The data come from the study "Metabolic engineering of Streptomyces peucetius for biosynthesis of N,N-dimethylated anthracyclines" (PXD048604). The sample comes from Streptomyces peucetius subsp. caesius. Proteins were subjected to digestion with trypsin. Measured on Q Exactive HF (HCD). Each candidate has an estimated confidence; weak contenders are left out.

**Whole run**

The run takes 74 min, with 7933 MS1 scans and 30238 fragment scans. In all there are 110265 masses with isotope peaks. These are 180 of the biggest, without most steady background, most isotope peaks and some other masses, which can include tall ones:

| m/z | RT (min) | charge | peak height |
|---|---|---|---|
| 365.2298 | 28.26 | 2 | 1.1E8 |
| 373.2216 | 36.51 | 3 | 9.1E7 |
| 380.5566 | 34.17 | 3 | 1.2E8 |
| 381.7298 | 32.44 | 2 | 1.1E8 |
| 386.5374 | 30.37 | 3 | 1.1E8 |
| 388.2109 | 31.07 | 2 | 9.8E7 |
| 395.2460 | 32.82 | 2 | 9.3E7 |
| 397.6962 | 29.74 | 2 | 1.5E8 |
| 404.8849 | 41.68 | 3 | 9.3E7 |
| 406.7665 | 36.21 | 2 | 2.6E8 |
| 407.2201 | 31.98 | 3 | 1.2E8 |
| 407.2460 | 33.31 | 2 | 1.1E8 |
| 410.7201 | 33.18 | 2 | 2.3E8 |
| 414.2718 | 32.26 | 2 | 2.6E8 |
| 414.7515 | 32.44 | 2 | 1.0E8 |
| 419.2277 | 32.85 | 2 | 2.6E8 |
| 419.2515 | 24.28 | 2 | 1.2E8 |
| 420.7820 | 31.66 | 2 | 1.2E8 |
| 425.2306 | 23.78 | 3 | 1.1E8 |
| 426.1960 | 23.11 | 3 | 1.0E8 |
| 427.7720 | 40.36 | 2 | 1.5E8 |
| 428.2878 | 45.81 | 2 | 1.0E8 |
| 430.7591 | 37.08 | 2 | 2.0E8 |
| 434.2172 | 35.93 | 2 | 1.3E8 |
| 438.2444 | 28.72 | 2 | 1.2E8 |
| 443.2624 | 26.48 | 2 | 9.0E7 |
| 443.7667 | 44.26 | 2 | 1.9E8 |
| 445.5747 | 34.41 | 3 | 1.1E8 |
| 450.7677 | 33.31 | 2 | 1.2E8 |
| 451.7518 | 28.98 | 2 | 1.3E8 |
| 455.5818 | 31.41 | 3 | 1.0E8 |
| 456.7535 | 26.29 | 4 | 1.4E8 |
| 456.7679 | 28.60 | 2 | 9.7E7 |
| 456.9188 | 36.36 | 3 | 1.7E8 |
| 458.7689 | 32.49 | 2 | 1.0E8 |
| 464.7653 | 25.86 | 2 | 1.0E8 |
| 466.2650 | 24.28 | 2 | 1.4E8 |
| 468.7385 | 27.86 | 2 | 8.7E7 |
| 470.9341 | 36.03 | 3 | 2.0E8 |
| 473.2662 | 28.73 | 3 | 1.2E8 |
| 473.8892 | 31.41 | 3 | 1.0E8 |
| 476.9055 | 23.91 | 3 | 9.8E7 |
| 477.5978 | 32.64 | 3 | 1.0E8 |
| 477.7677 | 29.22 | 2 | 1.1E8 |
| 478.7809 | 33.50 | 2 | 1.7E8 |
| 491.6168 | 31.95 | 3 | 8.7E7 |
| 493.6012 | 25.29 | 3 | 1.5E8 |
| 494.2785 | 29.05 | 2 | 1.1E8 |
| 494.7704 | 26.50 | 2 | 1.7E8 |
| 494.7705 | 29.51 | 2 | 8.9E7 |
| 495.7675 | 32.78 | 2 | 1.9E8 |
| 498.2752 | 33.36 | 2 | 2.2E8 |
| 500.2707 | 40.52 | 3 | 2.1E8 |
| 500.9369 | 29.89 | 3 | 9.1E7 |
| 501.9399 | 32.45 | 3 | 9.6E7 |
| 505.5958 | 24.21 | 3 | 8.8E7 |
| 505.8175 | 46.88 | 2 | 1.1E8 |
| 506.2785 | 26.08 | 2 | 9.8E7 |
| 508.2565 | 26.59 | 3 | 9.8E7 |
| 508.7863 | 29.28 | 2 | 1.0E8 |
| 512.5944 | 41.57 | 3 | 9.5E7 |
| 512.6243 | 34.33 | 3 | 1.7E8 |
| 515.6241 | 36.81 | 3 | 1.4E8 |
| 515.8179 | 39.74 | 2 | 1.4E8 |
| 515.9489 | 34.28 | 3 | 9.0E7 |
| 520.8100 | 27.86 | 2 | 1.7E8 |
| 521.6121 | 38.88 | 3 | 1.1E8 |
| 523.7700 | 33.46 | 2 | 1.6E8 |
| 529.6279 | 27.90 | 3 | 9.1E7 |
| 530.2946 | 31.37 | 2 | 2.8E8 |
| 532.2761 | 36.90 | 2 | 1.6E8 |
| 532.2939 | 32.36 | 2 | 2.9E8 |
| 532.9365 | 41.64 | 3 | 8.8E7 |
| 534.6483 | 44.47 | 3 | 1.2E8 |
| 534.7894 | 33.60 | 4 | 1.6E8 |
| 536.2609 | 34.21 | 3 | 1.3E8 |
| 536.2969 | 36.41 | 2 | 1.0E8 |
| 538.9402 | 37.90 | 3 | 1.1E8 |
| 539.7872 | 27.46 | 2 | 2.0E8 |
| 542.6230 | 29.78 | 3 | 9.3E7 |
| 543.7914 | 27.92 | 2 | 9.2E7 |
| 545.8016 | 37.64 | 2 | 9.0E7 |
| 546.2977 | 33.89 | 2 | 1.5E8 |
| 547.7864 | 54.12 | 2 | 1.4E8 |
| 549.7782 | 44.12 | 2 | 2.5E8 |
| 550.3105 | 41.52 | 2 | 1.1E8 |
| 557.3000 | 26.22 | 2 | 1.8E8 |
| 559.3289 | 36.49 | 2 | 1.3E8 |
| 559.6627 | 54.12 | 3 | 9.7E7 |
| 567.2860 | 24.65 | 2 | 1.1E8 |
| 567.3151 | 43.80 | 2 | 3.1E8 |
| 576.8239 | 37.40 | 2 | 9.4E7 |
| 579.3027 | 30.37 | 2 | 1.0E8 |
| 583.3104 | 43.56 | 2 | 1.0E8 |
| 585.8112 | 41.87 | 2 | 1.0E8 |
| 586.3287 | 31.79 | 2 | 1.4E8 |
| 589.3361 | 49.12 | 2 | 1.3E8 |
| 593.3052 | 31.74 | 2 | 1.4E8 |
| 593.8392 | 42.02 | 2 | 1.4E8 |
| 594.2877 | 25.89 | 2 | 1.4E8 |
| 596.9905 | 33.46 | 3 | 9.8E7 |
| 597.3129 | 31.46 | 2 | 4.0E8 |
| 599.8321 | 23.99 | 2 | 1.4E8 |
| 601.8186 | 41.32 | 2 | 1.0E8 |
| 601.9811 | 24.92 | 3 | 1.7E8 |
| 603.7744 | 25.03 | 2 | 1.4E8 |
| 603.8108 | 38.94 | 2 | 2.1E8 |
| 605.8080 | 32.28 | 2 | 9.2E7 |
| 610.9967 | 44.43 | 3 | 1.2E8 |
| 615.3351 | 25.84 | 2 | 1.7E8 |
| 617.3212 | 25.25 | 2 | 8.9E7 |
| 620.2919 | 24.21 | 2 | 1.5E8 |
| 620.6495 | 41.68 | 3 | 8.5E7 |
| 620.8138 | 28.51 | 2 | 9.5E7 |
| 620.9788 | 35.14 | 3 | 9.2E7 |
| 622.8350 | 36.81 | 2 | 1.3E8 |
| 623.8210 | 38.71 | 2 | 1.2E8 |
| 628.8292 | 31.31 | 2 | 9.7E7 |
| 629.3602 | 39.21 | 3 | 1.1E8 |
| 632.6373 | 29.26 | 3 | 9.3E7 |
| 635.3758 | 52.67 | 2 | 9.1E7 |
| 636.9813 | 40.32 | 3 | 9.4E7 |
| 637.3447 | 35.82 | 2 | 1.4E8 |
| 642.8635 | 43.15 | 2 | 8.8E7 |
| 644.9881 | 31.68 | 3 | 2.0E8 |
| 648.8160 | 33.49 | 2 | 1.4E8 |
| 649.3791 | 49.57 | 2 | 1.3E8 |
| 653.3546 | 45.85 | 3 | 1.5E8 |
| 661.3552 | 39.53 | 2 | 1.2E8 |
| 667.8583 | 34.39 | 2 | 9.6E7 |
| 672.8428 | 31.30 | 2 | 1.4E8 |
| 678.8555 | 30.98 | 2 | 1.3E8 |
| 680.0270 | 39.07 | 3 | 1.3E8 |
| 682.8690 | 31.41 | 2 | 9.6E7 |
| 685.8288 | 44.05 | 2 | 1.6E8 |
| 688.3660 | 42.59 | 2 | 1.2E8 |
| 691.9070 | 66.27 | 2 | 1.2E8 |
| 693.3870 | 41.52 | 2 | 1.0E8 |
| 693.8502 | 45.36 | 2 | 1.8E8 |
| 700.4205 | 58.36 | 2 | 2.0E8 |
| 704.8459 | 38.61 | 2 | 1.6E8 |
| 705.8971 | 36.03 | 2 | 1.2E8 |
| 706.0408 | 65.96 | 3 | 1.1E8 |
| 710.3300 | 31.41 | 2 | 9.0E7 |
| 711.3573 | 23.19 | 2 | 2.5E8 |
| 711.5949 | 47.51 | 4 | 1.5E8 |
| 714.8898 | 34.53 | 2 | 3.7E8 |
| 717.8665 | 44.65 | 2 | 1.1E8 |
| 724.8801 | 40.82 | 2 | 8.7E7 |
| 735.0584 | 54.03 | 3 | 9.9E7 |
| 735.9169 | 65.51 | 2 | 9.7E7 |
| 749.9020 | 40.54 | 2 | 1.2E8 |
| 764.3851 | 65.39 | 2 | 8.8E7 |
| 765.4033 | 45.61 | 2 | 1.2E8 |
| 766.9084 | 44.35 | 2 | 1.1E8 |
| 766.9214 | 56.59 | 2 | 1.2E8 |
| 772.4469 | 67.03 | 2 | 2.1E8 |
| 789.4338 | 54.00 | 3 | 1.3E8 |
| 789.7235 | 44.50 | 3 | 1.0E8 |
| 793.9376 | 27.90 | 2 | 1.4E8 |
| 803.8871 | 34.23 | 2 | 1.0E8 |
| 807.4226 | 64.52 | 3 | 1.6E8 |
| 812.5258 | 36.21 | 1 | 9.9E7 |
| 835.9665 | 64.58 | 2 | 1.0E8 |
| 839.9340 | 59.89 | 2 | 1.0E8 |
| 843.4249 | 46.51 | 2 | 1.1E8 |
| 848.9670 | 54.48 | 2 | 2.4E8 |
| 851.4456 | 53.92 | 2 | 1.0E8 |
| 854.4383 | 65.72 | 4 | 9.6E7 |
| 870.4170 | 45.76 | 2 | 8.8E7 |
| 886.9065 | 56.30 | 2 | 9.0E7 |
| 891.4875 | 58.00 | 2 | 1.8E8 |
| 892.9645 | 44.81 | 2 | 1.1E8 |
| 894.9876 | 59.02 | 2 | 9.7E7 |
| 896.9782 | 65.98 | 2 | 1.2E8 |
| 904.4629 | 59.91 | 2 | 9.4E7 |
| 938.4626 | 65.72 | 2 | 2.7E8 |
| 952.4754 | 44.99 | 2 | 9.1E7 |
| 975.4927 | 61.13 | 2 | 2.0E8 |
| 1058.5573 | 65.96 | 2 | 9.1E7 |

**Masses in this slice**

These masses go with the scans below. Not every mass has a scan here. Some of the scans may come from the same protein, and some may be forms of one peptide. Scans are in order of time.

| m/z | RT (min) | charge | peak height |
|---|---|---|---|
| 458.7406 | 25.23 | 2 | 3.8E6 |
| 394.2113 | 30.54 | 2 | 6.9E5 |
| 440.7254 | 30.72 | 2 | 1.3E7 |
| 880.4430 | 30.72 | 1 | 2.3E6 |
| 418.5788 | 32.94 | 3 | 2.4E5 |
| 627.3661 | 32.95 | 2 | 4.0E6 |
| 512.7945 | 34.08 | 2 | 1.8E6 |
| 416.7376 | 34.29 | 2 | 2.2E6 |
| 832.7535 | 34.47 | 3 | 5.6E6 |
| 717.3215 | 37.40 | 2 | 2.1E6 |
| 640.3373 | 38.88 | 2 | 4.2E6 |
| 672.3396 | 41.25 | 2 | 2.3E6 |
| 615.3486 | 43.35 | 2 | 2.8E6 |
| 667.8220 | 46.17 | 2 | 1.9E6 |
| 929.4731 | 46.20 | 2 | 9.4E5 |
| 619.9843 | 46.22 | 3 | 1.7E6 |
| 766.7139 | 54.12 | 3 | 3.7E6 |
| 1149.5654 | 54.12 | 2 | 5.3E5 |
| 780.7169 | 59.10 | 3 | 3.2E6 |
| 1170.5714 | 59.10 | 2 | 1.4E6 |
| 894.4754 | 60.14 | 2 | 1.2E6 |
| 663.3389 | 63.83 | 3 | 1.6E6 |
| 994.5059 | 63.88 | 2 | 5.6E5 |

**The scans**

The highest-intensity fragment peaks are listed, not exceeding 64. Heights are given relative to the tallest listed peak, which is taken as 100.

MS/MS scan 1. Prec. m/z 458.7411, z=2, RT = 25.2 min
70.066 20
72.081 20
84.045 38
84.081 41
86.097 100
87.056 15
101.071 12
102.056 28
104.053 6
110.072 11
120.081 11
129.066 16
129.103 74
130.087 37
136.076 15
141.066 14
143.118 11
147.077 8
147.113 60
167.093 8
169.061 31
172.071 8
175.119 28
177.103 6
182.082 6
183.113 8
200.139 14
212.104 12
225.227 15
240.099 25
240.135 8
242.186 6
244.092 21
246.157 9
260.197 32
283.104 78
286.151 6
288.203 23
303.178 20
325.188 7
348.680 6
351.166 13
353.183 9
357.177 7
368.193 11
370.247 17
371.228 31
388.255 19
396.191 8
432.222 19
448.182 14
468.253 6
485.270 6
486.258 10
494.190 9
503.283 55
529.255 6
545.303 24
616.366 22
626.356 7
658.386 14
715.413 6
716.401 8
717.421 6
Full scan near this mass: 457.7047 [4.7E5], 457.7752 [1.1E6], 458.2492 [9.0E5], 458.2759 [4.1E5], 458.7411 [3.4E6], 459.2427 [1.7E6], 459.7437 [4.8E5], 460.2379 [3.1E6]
Fragment matches: 147.113 -> y1, 260.197 -> y2, 388.255 -> y3, 503.283 -> y4, 616.366 -> y5, 129.103 -> y1-H2O, 130.087 -> y1-NH3, 242.186 -> y2-H2O, 370.247 -> y3-H2O, 371.228 -> y3-NH3, 485.270 -> y4-H2O, 486.258 -> y4-NH3, 169.061 -> b2-H2O, 283.104 -> b3-H2O, 396.191 -> b4-H2O, 102.056 -> a1, 172.071 -> internal GN, 244.092 -> internal DQ, 357.177 -> internal LDQ, 84.045 -> Imm-E-H2O, 84.081 -> Imm-K-NH3, 86.097 -> Imm-L/I, 87.056 -> Imm-N, 101.071 -> Imm-Q
Possible identities:
- EGNLDQLK | 0.99

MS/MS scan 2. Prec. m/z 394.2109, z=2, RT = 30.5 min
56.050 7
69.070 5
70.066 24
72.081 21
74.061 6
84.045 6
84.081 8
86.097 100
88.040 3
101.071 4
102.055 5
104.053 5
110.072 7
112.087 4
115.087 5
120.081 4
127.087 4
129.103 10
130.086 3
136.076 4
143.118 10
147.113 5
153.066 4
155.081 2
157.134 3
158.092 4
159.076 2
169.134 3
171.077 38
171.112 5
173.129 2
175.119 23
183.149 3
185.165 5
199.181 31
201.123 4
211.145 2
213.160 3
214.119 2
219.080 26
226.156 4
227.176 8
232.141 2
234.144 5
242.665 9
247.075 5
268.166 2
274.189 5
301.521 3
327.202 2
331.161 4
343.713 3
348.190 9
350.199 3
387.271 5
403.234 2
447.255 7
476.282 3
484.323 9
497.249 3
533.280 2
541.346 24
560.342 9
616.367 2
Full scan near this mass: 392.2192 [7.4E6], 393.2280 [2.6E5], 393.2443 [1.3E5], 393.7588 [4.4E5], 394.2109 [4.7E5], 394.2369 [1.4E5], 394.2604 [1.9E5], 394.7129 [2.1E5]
Fragment matches: 175.119 -> y1, 274.189 -> y2, 387.271 -> y3, 484.323 -> y4, 242.665 -> y4++, 541.346 -> y5, 247.075 -> b2, 158.092 -> y1-NH3, 88.040 -> a1, 219.080 -> a2, 127.087 -> internal GP-CO, 155.081 -> internal GP, 183.149 -> internal PI-CO, 185.165 -> internal IV-CO, 211.145 -> internal PI, 213.160 -> internal IV, 268.166 -> internal GPI, 70.066 -> Imm-P, 72.081 -> Imm-V, 86.097 -> Imm-L/I, 104.053 -> Imm-M, 112.087 -> Imm-R-NH3
Possible identities:
- DMGPIVR | 0.99

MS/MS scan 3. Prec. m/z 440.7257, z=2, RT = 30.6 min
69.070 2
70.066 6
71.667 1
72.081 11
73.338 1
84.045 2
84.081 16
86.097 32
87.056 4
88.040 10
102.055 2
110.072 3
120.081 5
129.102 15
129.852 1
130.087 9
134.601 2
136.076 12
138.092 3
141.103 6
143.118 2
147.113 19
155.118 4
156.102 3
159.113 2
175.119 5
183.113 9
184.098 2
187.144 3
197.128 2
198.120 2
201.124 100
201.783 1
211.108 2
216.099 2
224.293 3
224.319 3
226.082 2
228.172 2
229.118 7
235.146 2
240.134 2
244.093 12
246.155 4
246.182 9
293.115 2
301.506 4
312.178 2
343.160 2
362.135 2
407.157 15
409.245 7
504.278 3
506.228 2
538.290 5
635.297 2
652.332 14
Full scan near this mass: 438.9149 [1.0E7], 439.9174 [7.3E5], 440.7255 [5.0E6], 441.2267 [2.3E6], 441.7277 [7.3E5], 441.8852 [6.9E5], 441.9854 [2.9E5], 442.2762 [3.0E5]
Fragment matches: 147.113 -> y1, 246.182 -> y2, 409.245 -> y3, 538.290 -> y4, 652.332 -> y5, 229.118 -> b2, 343.160 -> b3, 129.102 -> y1-H2O, 130.087 -> y1-NH3, 228.172 -> y2-H2O, 211.108 -> b2-H2O, 88.040 -> a1, 201.124 -> a2, 216.099 -> internal NE-CO, 226.082 -> internal NE-H2O, 244.093 -> internal NE, 293.115 -> internal EY, 407.157 -> internal NEY, 506.228 -> internal NEYV, 72.081 -> Imm-V, 84.045 -> Imm-E-H2O, 84.081 -> Imm-K-NH3, 86.097 -> Imm-L/I, 87.056 -> Imm-N, 102.055 -> Imm-E, 136.076 -> Imm-Y
Possible identities:
- DLNEYVK | 0.99

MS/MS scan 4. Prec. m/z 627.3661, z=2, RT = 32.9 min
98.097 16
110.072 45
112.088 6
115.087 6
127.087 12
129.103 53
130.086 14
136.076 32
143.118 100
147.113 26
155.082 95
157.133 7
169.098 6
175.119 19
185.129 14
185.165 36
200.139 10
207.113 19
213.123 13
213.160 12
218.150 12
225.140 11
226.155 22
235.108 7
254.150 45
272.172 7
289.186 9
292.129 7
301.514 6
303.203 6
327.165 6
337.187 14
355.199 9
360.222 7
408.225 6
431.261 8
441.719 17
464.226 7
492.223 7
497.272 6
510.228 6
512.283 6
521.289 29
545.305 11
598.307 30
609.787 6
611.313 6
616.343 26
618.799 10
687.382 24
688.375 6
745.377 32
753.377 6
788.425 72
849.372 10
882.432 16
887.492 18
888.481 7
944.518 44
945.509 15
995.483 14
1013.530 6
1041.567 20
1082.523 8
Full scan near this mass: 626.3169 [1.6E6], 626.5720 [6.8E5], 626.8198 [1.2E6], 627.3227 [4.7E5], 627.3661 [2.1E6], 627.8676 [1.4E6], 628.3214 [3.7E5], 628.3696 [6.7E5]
Fragment matches: 147.113 -> y1, 218.150 -> y2, 289.186 -> y3, 360.222 -> y4, 431.261 -> y5, 545.305 -> y6, 616.343 -> y7, 687.382 -> y8, 788.425 -> y9, 887.492 -> y10, 944.518 -> y11, 1041.567 -> y12, 521.289 -> y12++, 213.160 -> b2, 129.103 -> y1-H2O, 130.086 -> y1-NH3, 200.139 -> y2-H2O, 512.283 -> y12-H2O++, 185.165 -> a2, 254.150 -> internal PGV, 355.199 -> internal PGVT, 497.272 -> internal PGVTAA
Possible identities:
- VLPGVTAANAAAAK | 0.99

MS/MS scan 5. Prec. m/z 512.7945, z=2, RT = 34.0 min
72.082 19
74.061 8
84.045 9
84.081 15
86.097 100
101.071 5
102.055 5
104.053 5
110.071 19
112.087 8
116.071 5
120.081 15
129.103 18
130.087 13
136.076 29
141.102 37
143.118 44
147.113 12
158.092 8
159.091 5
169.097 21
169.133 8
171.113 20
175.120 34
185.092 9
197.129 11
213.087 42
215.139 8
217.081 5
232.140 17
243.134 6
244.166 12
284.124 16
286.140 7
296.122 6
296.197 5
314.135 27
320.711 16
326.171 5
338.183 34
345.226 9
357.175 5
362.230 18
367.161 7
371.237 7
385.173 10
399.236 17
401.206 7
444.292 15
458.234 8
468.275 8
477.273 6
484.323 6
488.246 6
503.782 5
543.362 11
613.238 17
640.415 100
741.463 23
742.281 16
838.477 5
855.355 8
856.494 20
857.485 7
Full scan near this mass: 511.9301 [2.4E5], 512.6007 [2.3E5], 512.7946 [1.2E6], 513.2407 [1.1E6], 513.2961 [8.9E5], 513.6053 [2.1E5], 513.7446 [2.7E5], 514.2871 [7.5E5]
Fragment matches: 175.120 -> y1, 232.140 -> y2, 345.226 -> y3, 444.292 -> y4, 543.362 -> y5, 640.415 -> y6, 320.711 -> y6++, 741.463 -> y7, 371.237 -> y7++, 856.494 -> y8, 477.273 -> y9++, 169.097 -> b2, 284.124 -> b3, 385.173 -> b4, 158.092 -> y1-NH3, 362.230 -> y7-H2O++, 838.477 -> y8-H2O, 468.275 -> y9-H2O++, 367.161 -> b4-H2O, 141.102 -> a2, 357.175 -> a4, 503.782 -> precursor-H2O++, 143.118 -> internal LG-CO, 169.133 -> internal PV-CO, 171.113 -> internal LG, 185.092 -> internal PD-CO, 197.129 -> internal PV, 213.087 -> internal PD, 217.081 -> internal DT, 296.122 -> internal PDT-H2O, 296.197 -> internal PVV, 314.135 -> internal PDT, 72.082 -> Imm-V, 74.061 -> Imm-T, 86.097 -> Imm-L/I, 112.087 -> Imm-R-NH3
Possible identities:
- APDTPVVLGR | 0.99

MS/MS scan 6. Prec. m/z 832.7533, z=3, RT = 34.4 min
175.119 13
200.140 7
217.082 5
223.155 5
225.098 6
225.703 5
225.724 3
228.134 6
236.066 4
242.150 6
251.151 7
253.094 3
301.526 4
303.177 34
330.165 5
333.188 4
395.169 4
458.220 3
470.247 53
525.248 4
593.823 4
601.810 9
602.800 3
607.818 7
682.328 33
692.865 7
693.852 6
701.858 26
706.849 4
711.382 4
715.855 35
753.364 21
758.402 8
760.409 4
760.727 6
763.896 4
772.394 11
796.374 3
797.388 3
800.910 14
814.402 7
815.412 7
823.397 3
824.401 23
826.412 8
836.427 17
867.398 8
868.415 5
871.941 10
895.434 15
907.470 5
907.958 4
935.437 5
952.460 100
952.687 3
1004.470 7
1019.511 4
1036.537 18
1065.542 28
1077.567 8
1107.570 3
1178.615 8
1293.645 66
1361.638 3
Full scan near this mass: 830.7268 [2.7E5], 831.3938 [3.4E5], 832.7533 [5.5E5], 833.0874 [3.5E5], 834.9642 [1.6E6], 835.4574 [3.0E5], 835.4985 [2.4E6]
Fragment matches: 175.119 -> y1, 333.188 -> y3, 470.247 -> y4, 682.328 -> y6, 753.364 -> y7, 824.401 -> y8, 895.434 -> y9, 952.460 -> y10, 1065.542 -> y11, 601.810 -> y12++, 1019.511 -> y20++, 217.082 -> b2, 330.165 -> b3, 458.220 -> b4, 711.382 -> b6, 1036.537 -> b9, 1107.570 -> b10, 1178.615 -> b11, 1293.645 -> b12, 715.855 -> b13++, 772.394 -> b14++, 800.910 -> b15++, 836.427 -> b16++, 871.941 -> b17++, 907.470 -> b18++, 935.437 -> y10-NH3, 706.849 -> b13-H2O++, 826.412 -> precursor-H2O+++, 223.155 -> internal HL-CO, 225.098 -> internal DH-CO, 242.150 -> internal LQ, 251.151 -> internal HL, 253.094 -> internal DH, 395.169 -> internal AADH
Possible identities:
- TDLQPRPIDAADHLGAAAPDHTGR picked at isotope +1 | 0.99

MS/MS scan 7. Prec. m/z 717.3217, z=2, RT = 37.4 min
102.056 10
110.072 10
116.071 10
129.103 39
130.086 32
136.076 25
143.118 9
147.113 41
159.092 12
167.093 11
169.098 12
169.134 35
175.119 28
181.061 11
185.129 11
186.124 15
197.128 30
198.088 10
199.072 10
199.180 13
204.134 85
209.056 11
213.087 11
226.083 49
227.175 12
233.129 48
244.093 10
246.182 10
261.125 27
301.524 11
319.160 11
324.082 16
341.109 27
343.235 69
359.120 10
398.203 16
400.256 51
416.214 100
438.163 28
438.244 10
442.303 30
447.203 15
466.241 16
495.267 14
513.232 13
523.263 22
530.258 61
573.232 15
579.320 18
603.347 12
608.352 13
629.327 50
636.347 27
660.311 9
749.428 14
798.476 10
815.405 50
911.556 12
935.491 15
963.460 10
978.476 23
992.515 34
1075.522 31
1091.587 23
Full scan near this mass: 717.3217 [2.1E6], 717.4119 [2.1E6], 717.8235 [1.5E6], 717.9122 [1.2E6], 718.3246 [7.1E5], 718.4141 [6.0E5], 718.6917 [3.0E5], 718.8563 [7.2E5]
Fragment matches: 147.113 -> y1, 204.134 -> y2, 319.160 -> y3, 416.214 -> y4, 530.258 -> y5, 629.327 -> y6, 815.405 -> y7, 978.476 -> y8, 1075.522 -> y9, 244.093 -> b2, 359.120 -> b3, 129.103 -> y1-H2O, 130.086 -> y1-NH3, 186.124 -> y2-H2O, 398.203 -> y4-H2O, 513.232 -> y5-NH3, 226.083 -> b2-H2O, 341.109 -> b3-H2O, 438.163 -> b4-H2O, 102.056 -> a1, 213.087 -> internal DP, 233.129 -> internal PY-CO, 261.125 -> internal PY, 447.203 -> internal PYW, 660.311 -> internal PYWVN, 136.076 -> Imm-Y, 159.092 -> Imm-W
Possible identities:
- ENDPYWVNPDGK | 0.99

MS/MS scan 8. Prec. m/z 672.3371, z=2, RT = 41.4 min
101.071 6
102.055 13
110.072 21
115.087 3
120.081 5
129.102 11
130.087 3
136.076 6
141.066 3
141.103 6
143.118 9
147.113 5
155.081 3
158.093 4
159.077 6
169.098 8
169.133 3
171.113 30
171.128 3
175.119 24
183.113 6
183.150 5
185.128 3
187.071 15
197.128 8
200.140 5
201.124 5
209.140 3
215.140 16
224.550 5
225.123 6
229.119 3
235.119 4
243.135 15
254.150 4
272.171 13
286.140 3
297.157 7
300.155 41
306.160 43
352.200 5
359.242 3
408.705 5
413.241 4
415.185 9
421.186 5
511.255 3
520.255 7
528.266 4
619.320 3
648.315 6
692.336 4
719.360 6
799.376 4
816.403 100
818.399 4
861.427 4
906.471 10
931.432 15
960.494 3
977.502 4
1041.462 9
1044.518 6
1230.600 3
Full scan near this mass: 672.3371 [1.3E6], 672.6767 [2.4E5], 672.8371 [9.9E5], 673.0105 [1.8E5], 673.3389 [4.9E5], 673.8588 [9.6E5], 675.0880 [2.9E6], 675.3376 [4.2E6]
Fragment matches: 175.119 -> y1, 306.160 -> y2, 421.186 -> y3, 520.255 -> y4, 648.315 -> y5, 816.403 -> y7, 408.705 -> y7++, 931.432 -> y8, 1044.518 -> y9, 171.113 -> b2, 300.155 -> b3, 413.241 -> b4, 528.266 -> b5, 158.093 -> y1-NH3, 799.376 -> y7-NH3, 143.118 -> a2, 141.103 -> internal PA-CO, 159.077 -> internal GE-CO, 169.098 -> internal PA, 187.071 -> internal GE, 201.124 -> internal LD-CO, 215.140 -> internal EL-CO, 225.123 -> internal EL-H2O, 229.119 -> internal LD, 243.135 -> internal EL, 297.157 -> internal PAQ, 415.185 -> internal GELD, 511.255 -> internal PAQVD, 101.071 -> Imm-Q, 102.055 -> Imm-E
Possible identities:
- LGELDPAQVDMR | 0.99

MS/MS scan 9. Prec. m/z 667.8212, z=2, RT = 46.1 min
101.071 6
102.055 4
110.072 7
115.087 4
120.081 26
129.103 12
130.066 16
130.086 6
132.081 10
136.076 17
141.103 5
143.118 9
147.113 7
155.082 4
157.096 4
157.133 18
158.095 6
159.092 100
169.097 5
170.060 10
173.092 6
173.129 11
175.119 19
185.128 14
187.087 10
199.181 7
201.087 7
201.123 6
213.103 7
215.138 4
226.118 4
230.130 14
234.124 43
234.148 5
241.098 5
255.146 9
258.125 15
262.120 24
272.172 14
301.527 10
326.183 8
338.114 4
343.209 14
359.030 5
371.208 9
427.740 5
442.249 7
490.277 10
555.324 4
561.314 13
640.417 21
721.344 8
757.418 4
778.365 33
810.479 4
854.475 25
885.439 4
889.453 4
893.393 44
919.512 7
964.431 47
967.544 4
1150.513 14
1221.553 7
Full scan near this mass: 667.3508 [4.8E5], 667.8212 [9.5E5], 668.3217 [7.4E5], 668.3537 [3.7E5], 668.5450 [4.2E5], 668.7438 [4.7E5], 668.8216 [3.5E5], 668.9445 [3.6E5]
Fragment matches: 175.119 -> y1, 272.172 -> y2, 343.209 -> y3, 490.277 -> y4, 561.314 -> y5, 721.344 -> y6, 778.365 -> y7, 893.393 -> y8, 964.431 -> y9, 1150.513 -> y10, 1221.553 -> y11, 185.128 -> b2, 371.208 -> b3, 442.249 -> b4, 158.095 -> y1-NH3, 255.146 -> y2-NH3, 326.183 -> y3-NH3, 157.133 -> a2, 141.103 -> internal AP-CO, 169.097 -> internal AP, 230.130 -> internal AW-CO, 258.125 -> internal AW, 120.081 -> Imm-F, 159.092 -> Imm-W
Possible identities:
- IAWADGC(+57.02)AFAPR | 0.99

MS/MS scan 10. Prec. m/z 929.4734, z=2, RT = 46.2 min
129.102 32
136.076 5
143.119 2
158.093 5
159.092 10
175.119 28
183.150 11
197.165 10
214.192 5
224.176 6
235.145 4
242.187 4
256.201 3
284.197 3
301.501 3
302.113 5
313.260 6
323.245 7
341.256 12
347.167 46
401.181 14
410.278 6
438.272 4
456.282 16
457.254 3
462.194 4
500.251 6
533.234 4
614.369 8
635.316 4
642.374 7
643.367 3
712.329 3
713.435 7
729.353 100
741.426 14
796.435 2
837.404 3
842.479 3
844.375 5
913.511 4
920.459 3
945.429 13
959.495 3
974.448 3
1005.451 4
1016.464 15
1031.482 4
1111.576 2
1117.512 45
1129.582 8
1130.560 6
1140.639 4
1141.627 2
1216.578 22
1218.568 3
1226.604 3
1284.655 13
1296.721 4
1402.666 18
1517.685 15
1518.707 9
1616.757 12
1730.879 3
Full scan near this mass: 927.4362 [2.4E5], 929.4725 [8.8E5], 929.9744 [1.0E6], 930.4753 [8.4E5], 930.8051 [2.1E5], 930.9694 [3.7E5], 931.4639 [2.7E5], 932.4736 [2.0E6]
Fragment matches: 175.119 -> y1, 347.167 -> y3, 462.194 -> y4, 533.234 -> y5, 729.353 -> y7, 844.375 -> y8, 945.429 -> y9, 1016.464 -> y10, 1117.512 -> y11, 1216.578 -> y12, 1402.666 -> y13, 1517.685 -> y14, 1616.757 -> y15, 242.187 -> b2, 341.256 -> b3, 456.282 -> b4, 741.426 -> b6, 842.479 -> b7, 913.511 -> b8, 1129.582 -> b10, 158.093 -> y1-NH3, 712.329 -> y7-NH3, 224.176 -> b2-H2O, 323.245 -> b3-H2O, 438.272 -> b4-H2O, 1111.576 -> b10-H2O, 214.192 -> a2, 313.260 -> a3, 713.435 -> a6, 920.459 -> precursor-H2O++, 302.113 -> internal DW, 401.181 -> internal VDW, 500.251 -> internal VDWV, 159.092 -> Imm-W
Possible identities:
- KIVDWVTATDPVADGDR | 0.99

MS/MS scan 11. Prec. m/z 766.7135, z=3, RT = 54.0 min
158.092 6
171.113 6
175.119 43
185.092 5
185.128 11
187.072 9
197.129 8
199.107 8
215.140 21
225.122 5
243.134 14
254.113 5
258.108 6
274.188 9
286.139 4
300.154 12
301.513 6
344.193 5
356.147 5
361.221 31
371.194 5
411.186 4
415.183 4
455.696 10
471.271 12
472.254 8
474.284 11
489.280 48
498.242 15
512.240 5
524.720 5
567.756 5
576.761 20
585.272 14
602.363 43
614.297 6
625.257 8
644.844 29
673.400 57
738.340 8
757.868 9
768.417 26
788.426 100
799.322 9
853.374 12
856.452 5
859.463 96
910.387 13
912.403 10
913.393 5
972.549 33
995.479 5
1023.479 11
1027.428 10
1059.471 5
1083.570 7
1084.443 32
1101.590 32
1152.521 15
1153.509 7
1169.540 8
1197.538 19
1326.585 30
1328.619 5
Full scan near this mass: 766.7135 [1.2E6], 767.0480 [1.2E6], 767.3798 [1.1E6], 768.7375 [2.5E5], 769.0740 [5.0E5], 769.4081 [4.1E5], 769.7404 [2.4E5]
Fragment matches: 175.119 -> y1, 274.188 -> y2, 361.221 -> y3, 489.280 -> y4, 602.363 -> y5, 673.400 -> y6, 788.426 -> y7, 859.463 -> y8, 972.549 -> y9, 1101.590 -> y10, 799.322 -> b8, 912.403 -> b9, 1027.428 -> b10, 1197.538 -> b12, 1326.585 -> b13, 158.092 -> y1-NH3, 344.193 -> y3-NH3, 471.271 -> y4-H2O, 472.254 -> y4-NH3, 1083.570 -> y10-H2O, 254.113 -> b3-H2O, 1169.540 -> a12, 171.113 -> internal GI, 185.092 -> internal SP, 185.128 -> internal LA, 187.072 -> internal AD, 215.140 -> internal EL-CO, 225.122 -> internal EL-H2O, 243.134 -> internal EL, 258.108 -> internal ADA, 286.139 -> internal LDG, 300.154 -> internal GIE, 371.194 -> internal LADA, 415.183 -> internal ELDG, 625.257 -> internal PSSSHE
Possible identities:
- SSPSSSHELDGIELADAIQSVR | 0.99

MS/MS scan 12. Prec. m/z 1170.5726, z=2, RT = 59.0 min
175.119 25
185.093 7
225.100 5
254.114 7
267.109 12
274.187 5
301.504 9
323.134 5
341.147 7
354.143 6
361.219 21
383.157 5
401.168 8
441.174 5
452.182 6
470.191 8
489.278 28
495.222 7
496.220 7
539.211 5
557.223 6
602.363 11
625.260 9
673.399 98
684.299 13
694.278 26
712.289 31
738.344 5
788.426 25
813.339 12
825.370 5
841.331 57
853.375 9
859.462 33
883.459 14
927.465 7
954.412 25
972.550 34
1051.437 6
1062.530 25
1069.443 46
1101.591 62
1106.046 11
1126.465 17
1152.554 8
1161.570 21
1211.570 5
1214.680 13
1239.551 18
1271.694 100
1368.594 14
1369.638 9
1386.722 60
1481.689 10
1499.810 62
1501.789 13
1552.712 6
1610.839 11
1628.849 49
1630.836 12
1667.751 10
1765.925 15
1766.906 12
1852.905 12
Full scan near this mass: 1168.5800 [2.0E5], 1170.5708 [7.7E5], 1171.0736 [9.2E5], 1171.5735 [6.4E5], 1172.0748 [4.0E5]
Compared with scan 11, the neutral mass is about 42.01 Da heavier. Shared peaks include that scan's y3, y4, y5, y6, y7, y8, y9 and y10. Moved by the same mass: scan 11's b8 to 841.331, b9 to 954.412, b10 to 1069.443, b12 to 1239.551, b13 to 1368.594.
Fragment matches: 175.119 -> y1, 274.187 -> y2, 361.219 -> y3, 489.278 -> y4, 602.363 -> y5, 673.399 -> y6, 788.426 -> y7, 859.462 -> y8, 972.550 -> y9, 1101.591 -> y10, 1214.680 -> y11, 1271.694 -> y12, 1386.722 -> y13, 1499.810 -> y14, 1628.849 -> y15, 1765.925 -> y16, 883.459 -> y16++, 1062.530 -> y20++, 1106.046 -> y21++, 401.168 -> b4, 712.289 -> b7, 841.331 -> b8, 954.412 -> b9, 1069.443 -> b10, 1126.465 -> b11, 1239.551 -> b12, 1368.594 -> b13, 1481.689 -> b14, 1552.712 -> b15, 1667.751 -> b16, 1610.839 -> y15-H2O, 383.157 -> b4-H2O, 470.191 -> b5-H2O, 557.223 -> b6-H2O, 694.278 -> b7-H2O, 1051.437 -> b10-H2O, 825.370 -> b16-H2O++, 684.299 -> a7, 813.339 -> a8, 1161.570 -> precursor-H2O++, 185.093 -> internal SP, 225.100 -> internal SH, 267.109 -> internal HE, 354.143 -> internal SHE, 441.174 -> internal SSHE, 495.222 -> internal HELD, 625.260 -> internal PSSSHE
Possible identities:
- (+42.01)-SSPSSSHELDGIELADAIQSVR | 0.99

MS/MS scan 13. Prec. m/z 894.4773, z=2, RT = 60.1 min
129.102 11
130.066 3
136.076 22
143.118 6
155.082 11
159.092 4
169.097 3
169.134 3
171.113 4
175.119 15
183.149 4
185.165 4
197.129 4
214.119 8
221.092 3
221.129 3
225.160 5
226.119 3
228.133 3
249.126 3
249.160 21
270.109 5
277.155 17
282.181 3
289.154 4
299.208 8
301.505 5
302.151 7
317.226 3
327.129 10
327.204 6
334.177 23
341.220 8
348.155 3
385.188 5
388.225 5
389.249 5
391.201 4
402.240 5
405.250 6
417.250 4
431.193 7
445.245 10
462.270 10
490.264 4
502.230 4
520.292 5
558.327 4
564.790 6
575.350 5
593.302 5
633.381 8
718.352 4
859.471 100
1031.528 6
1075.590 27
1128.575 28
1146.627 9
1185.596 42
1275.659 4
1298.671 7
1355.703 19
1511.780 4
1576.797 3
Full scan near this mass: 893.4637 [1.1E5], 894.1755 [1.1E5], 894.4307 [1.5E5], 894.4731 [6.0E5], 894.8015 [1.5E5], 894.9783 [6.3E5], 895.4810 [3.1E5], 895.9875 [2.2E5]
Fragment matches: 175.119 -> y1, 389.249 -> y3, 520.292 -> y4, 633.381 -> y5, 859.471 -> y7, 1031.528 -> y9, 1128.575 -> y10, 564.790 -> y10++, 1185.596 -> y11, 593.302 -> y11++, 1298.671 -> y12, 1355.703 -> y13, 1511.780 -> y15, 277.155 -> b2, 334.177 -> b3, 490.264 -> b5, 249.160 -> a2, 462.270 -> a5, 143.118 -> internal GL-CO, 155.082 -> internal GP, 171.113 -> internal GL, 214.119 -> internal GVG, 221.092 -> internal YG, 228.133 -> internal GLG, 270.109 -> internal PGD, 327.129 -> internal GPGD, 327.204 -> internal GVGL, 136.076 -> Imm-Y
Possible identities:
- LYGVGLGPGDPELMTLR | 0.99

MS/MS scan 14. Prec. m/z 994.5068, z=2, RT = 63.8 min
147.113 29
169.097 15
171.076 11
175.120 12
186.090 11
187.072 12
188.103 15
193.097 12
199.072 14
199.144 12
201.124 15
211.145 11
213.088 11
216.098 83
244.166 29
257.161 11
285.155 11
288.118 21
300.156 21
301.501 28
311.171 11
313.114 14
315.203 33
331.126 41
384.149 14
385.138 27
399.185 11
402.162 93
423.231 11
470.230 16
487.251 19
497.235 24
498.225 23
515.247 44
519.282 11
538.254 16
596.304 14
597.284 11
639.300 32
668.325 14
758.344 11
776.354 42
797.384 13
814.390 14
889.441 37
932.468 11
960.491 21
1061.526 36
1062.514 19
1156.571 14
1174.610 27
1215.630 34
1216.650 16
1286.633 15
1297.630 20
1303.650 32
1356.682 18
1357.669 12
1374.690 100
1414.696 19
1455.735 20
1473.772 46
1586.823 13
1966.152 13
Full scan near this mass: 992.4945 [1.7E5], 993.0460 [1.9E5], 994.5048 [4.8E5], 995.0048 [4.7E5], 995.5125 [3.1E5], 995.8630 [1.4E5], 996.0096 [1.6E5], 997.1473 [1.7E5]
Fragment matches: 147.113 -> y1, 423.231 -> y3, 538.254 -> y4, 639.300 -> y5, 776.354 -> y6, 889.441 -> y7, 960.491 -> y8, 1061.526 -> y9, 1174.610 -> y10, 1303.650 -> y11, 1374.690 -> y12, 1473.772 -> y13, 1586.823 -> y14, 216.098 -> b2, 331.126 -> b3, 402.162 -> b4, 515.247 -> b5, 814.390 -> b8, 758.344 -> y6-H2O, 1286.633 -> y11-NH3, 1356.682 -> y12-H2O, 1357.669 -> y12-NH3, 1455.735 -> y13-H2O, 199.072 -> b2-NH3, 313.114 -> b3-H2O, 384.149 -> b4-H2O, 385.138 -> b4-NH3, 497.235 -> b5-H2O, 498.225 -> b5-NH3, 596.304 -> b6-H2O, 597.284 -> b6-NH3, 668.325 -> b7-NH3, 188.103 -> a2, 487.251 -> a5, 187.072 -> internal DA, 288.118 -> internal TDA, 300.156 -> internal DAL
Possible identities:
- NTDALVAELTALHTDFEK | 0.99

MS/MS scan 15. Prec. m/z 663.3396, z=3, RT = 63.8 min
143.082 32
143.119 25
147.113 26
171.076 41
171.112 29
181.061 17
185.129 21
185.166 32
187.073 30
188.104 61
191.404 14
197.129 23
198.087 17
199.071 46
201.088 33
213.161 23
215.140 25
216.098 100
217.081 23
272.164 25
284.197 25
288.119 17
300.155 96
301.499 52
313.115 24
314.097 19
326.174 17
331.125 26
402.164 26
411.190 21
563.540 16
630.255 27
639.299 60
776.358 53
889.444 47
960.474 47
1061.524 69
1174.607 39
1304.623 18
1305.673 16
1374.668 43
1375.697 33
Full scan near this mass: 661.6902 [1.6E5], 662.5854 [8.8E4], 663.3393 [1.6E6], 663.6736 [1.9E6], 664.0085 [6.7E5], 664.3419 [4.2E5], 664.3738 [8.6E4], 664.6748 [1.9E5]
Same neutral mass as scan 14, in a different charge state and at about the same time. Shared peaks include that scan's y1, y5, y6, y7, y8, y9, y10 and y12.
Fragment matches: 147.113 -> y1, 639.299 -> y5, 776.358 -> y6, 889.444 -> y7, 960.474 -> y8, 1061.524 -> y9, 1174.607 -> y10, 1374.668 -> y12, 216.098 -> b2, 331.125 -> b3, 402.164 -> b4, 198.087 -> b2-H2O, 199.071 -> b2-NH3, 313.115 -> b3-H2O, 314.097 -> b3-NH3, 188.104 -> a2, 143.119 -> internal VA-CO, 171.112 -> internal VA, 185.129 -> internal AL, 185.166 -> internal LV-CO, 187.073 -> internal DA, 197.129 -> internal LT-H2O, 201.088 -> internal AE, 213.161 -> internal LV, 215.140 -> internal LT, 217.081 -> internal TD, 284.197 -> internal ALV, 288.119 -> internal TDA, 300.155 -> internal DAL
Possible identities:
- NTDALVAELTALHTDFEK | 0.99

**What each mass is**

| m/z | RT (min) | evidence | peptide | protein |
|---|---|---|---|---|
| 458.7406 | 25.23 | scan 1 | EGNLDQLK | - |
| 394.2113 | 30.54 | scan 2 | DMGPIVR | - |
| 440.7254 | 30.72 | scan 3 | DLNEYVK | - |
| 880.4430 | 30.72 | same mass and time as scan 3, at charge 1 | DLNEYVK | - |
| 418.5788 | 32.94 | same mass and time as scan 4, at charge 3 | VLPGVTAANAAAAK | Precorrin-2 C(20)-methyltransferase (A0ABY6I7B5) |
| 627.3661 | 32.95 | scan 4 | VLPGVTAANAAAAK | Precorrin-2 C(20)-methyltransferase (A0ABY6I7B5) |
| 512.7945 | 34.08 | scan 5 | APDTPVVLGR | Precorrin-2 C(20)-methyltransferase (A0ABY6I7B5) |
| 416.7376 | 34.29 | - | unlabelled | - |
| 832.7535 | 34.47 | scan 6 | TDLQPRPIDAADHLGAAAPDHTGR picked at isotope +1 | - |
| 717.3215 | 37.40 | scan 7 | ENDPYWVNPDGK | - |
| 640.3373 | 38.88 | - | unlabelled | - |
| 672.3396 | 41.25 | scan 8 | LGELDPAQVDMR | Precorrin-2 C(20)-methyltransferase (A0ABY6I7B5) |
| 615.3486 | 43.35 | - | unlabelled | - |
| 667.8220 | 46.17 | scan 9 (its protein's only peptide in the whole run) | IAWADGC(+57.02)AFAPR | ABC transporter ATP-binding protein (A0ABY6IC20) (rests on one peptide) |
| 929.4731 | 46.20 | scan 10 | KIVDWVTATDPVADGDR | - |
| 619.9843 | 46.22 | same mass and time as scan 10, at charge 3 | KIVDWVTATDPVADGDR | - |
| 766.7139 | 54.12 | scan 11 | SSPSSSHELDGIELADAIQSVR | - |
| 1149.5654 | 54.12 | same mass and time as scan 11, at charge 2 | SSPSSSHELDGIELADAIQSVR | - |
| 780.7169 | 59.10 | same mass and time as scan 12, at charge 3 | (+42.01)-SSPSSSHELDGIELADAIQSVR | - |
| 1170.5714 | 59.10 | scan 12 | (+42.01)-SSPSSSHELDGIELADAIQSVR | - |
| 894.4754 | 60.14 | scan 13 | LYGVGLGPGDPELMTLR | Precorrin-2 C(20)-methyltransferase (A0ABY6I7B5) |
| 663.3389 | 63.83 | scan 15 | NTDALVAELTALHTDFEK | - |
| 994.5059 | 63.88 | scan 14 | NTDALVAELTALHTDFEK | - |

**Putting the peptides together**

- Scans 4, 5, 8 and 13: 4 peptides of Precorrin-2 C(20)-methyltransferase (OGH68_10415, A0ABY6I7B5). These scans cover residues 9-25, 357-370, 434-443 and 457-468 of its 498 residues.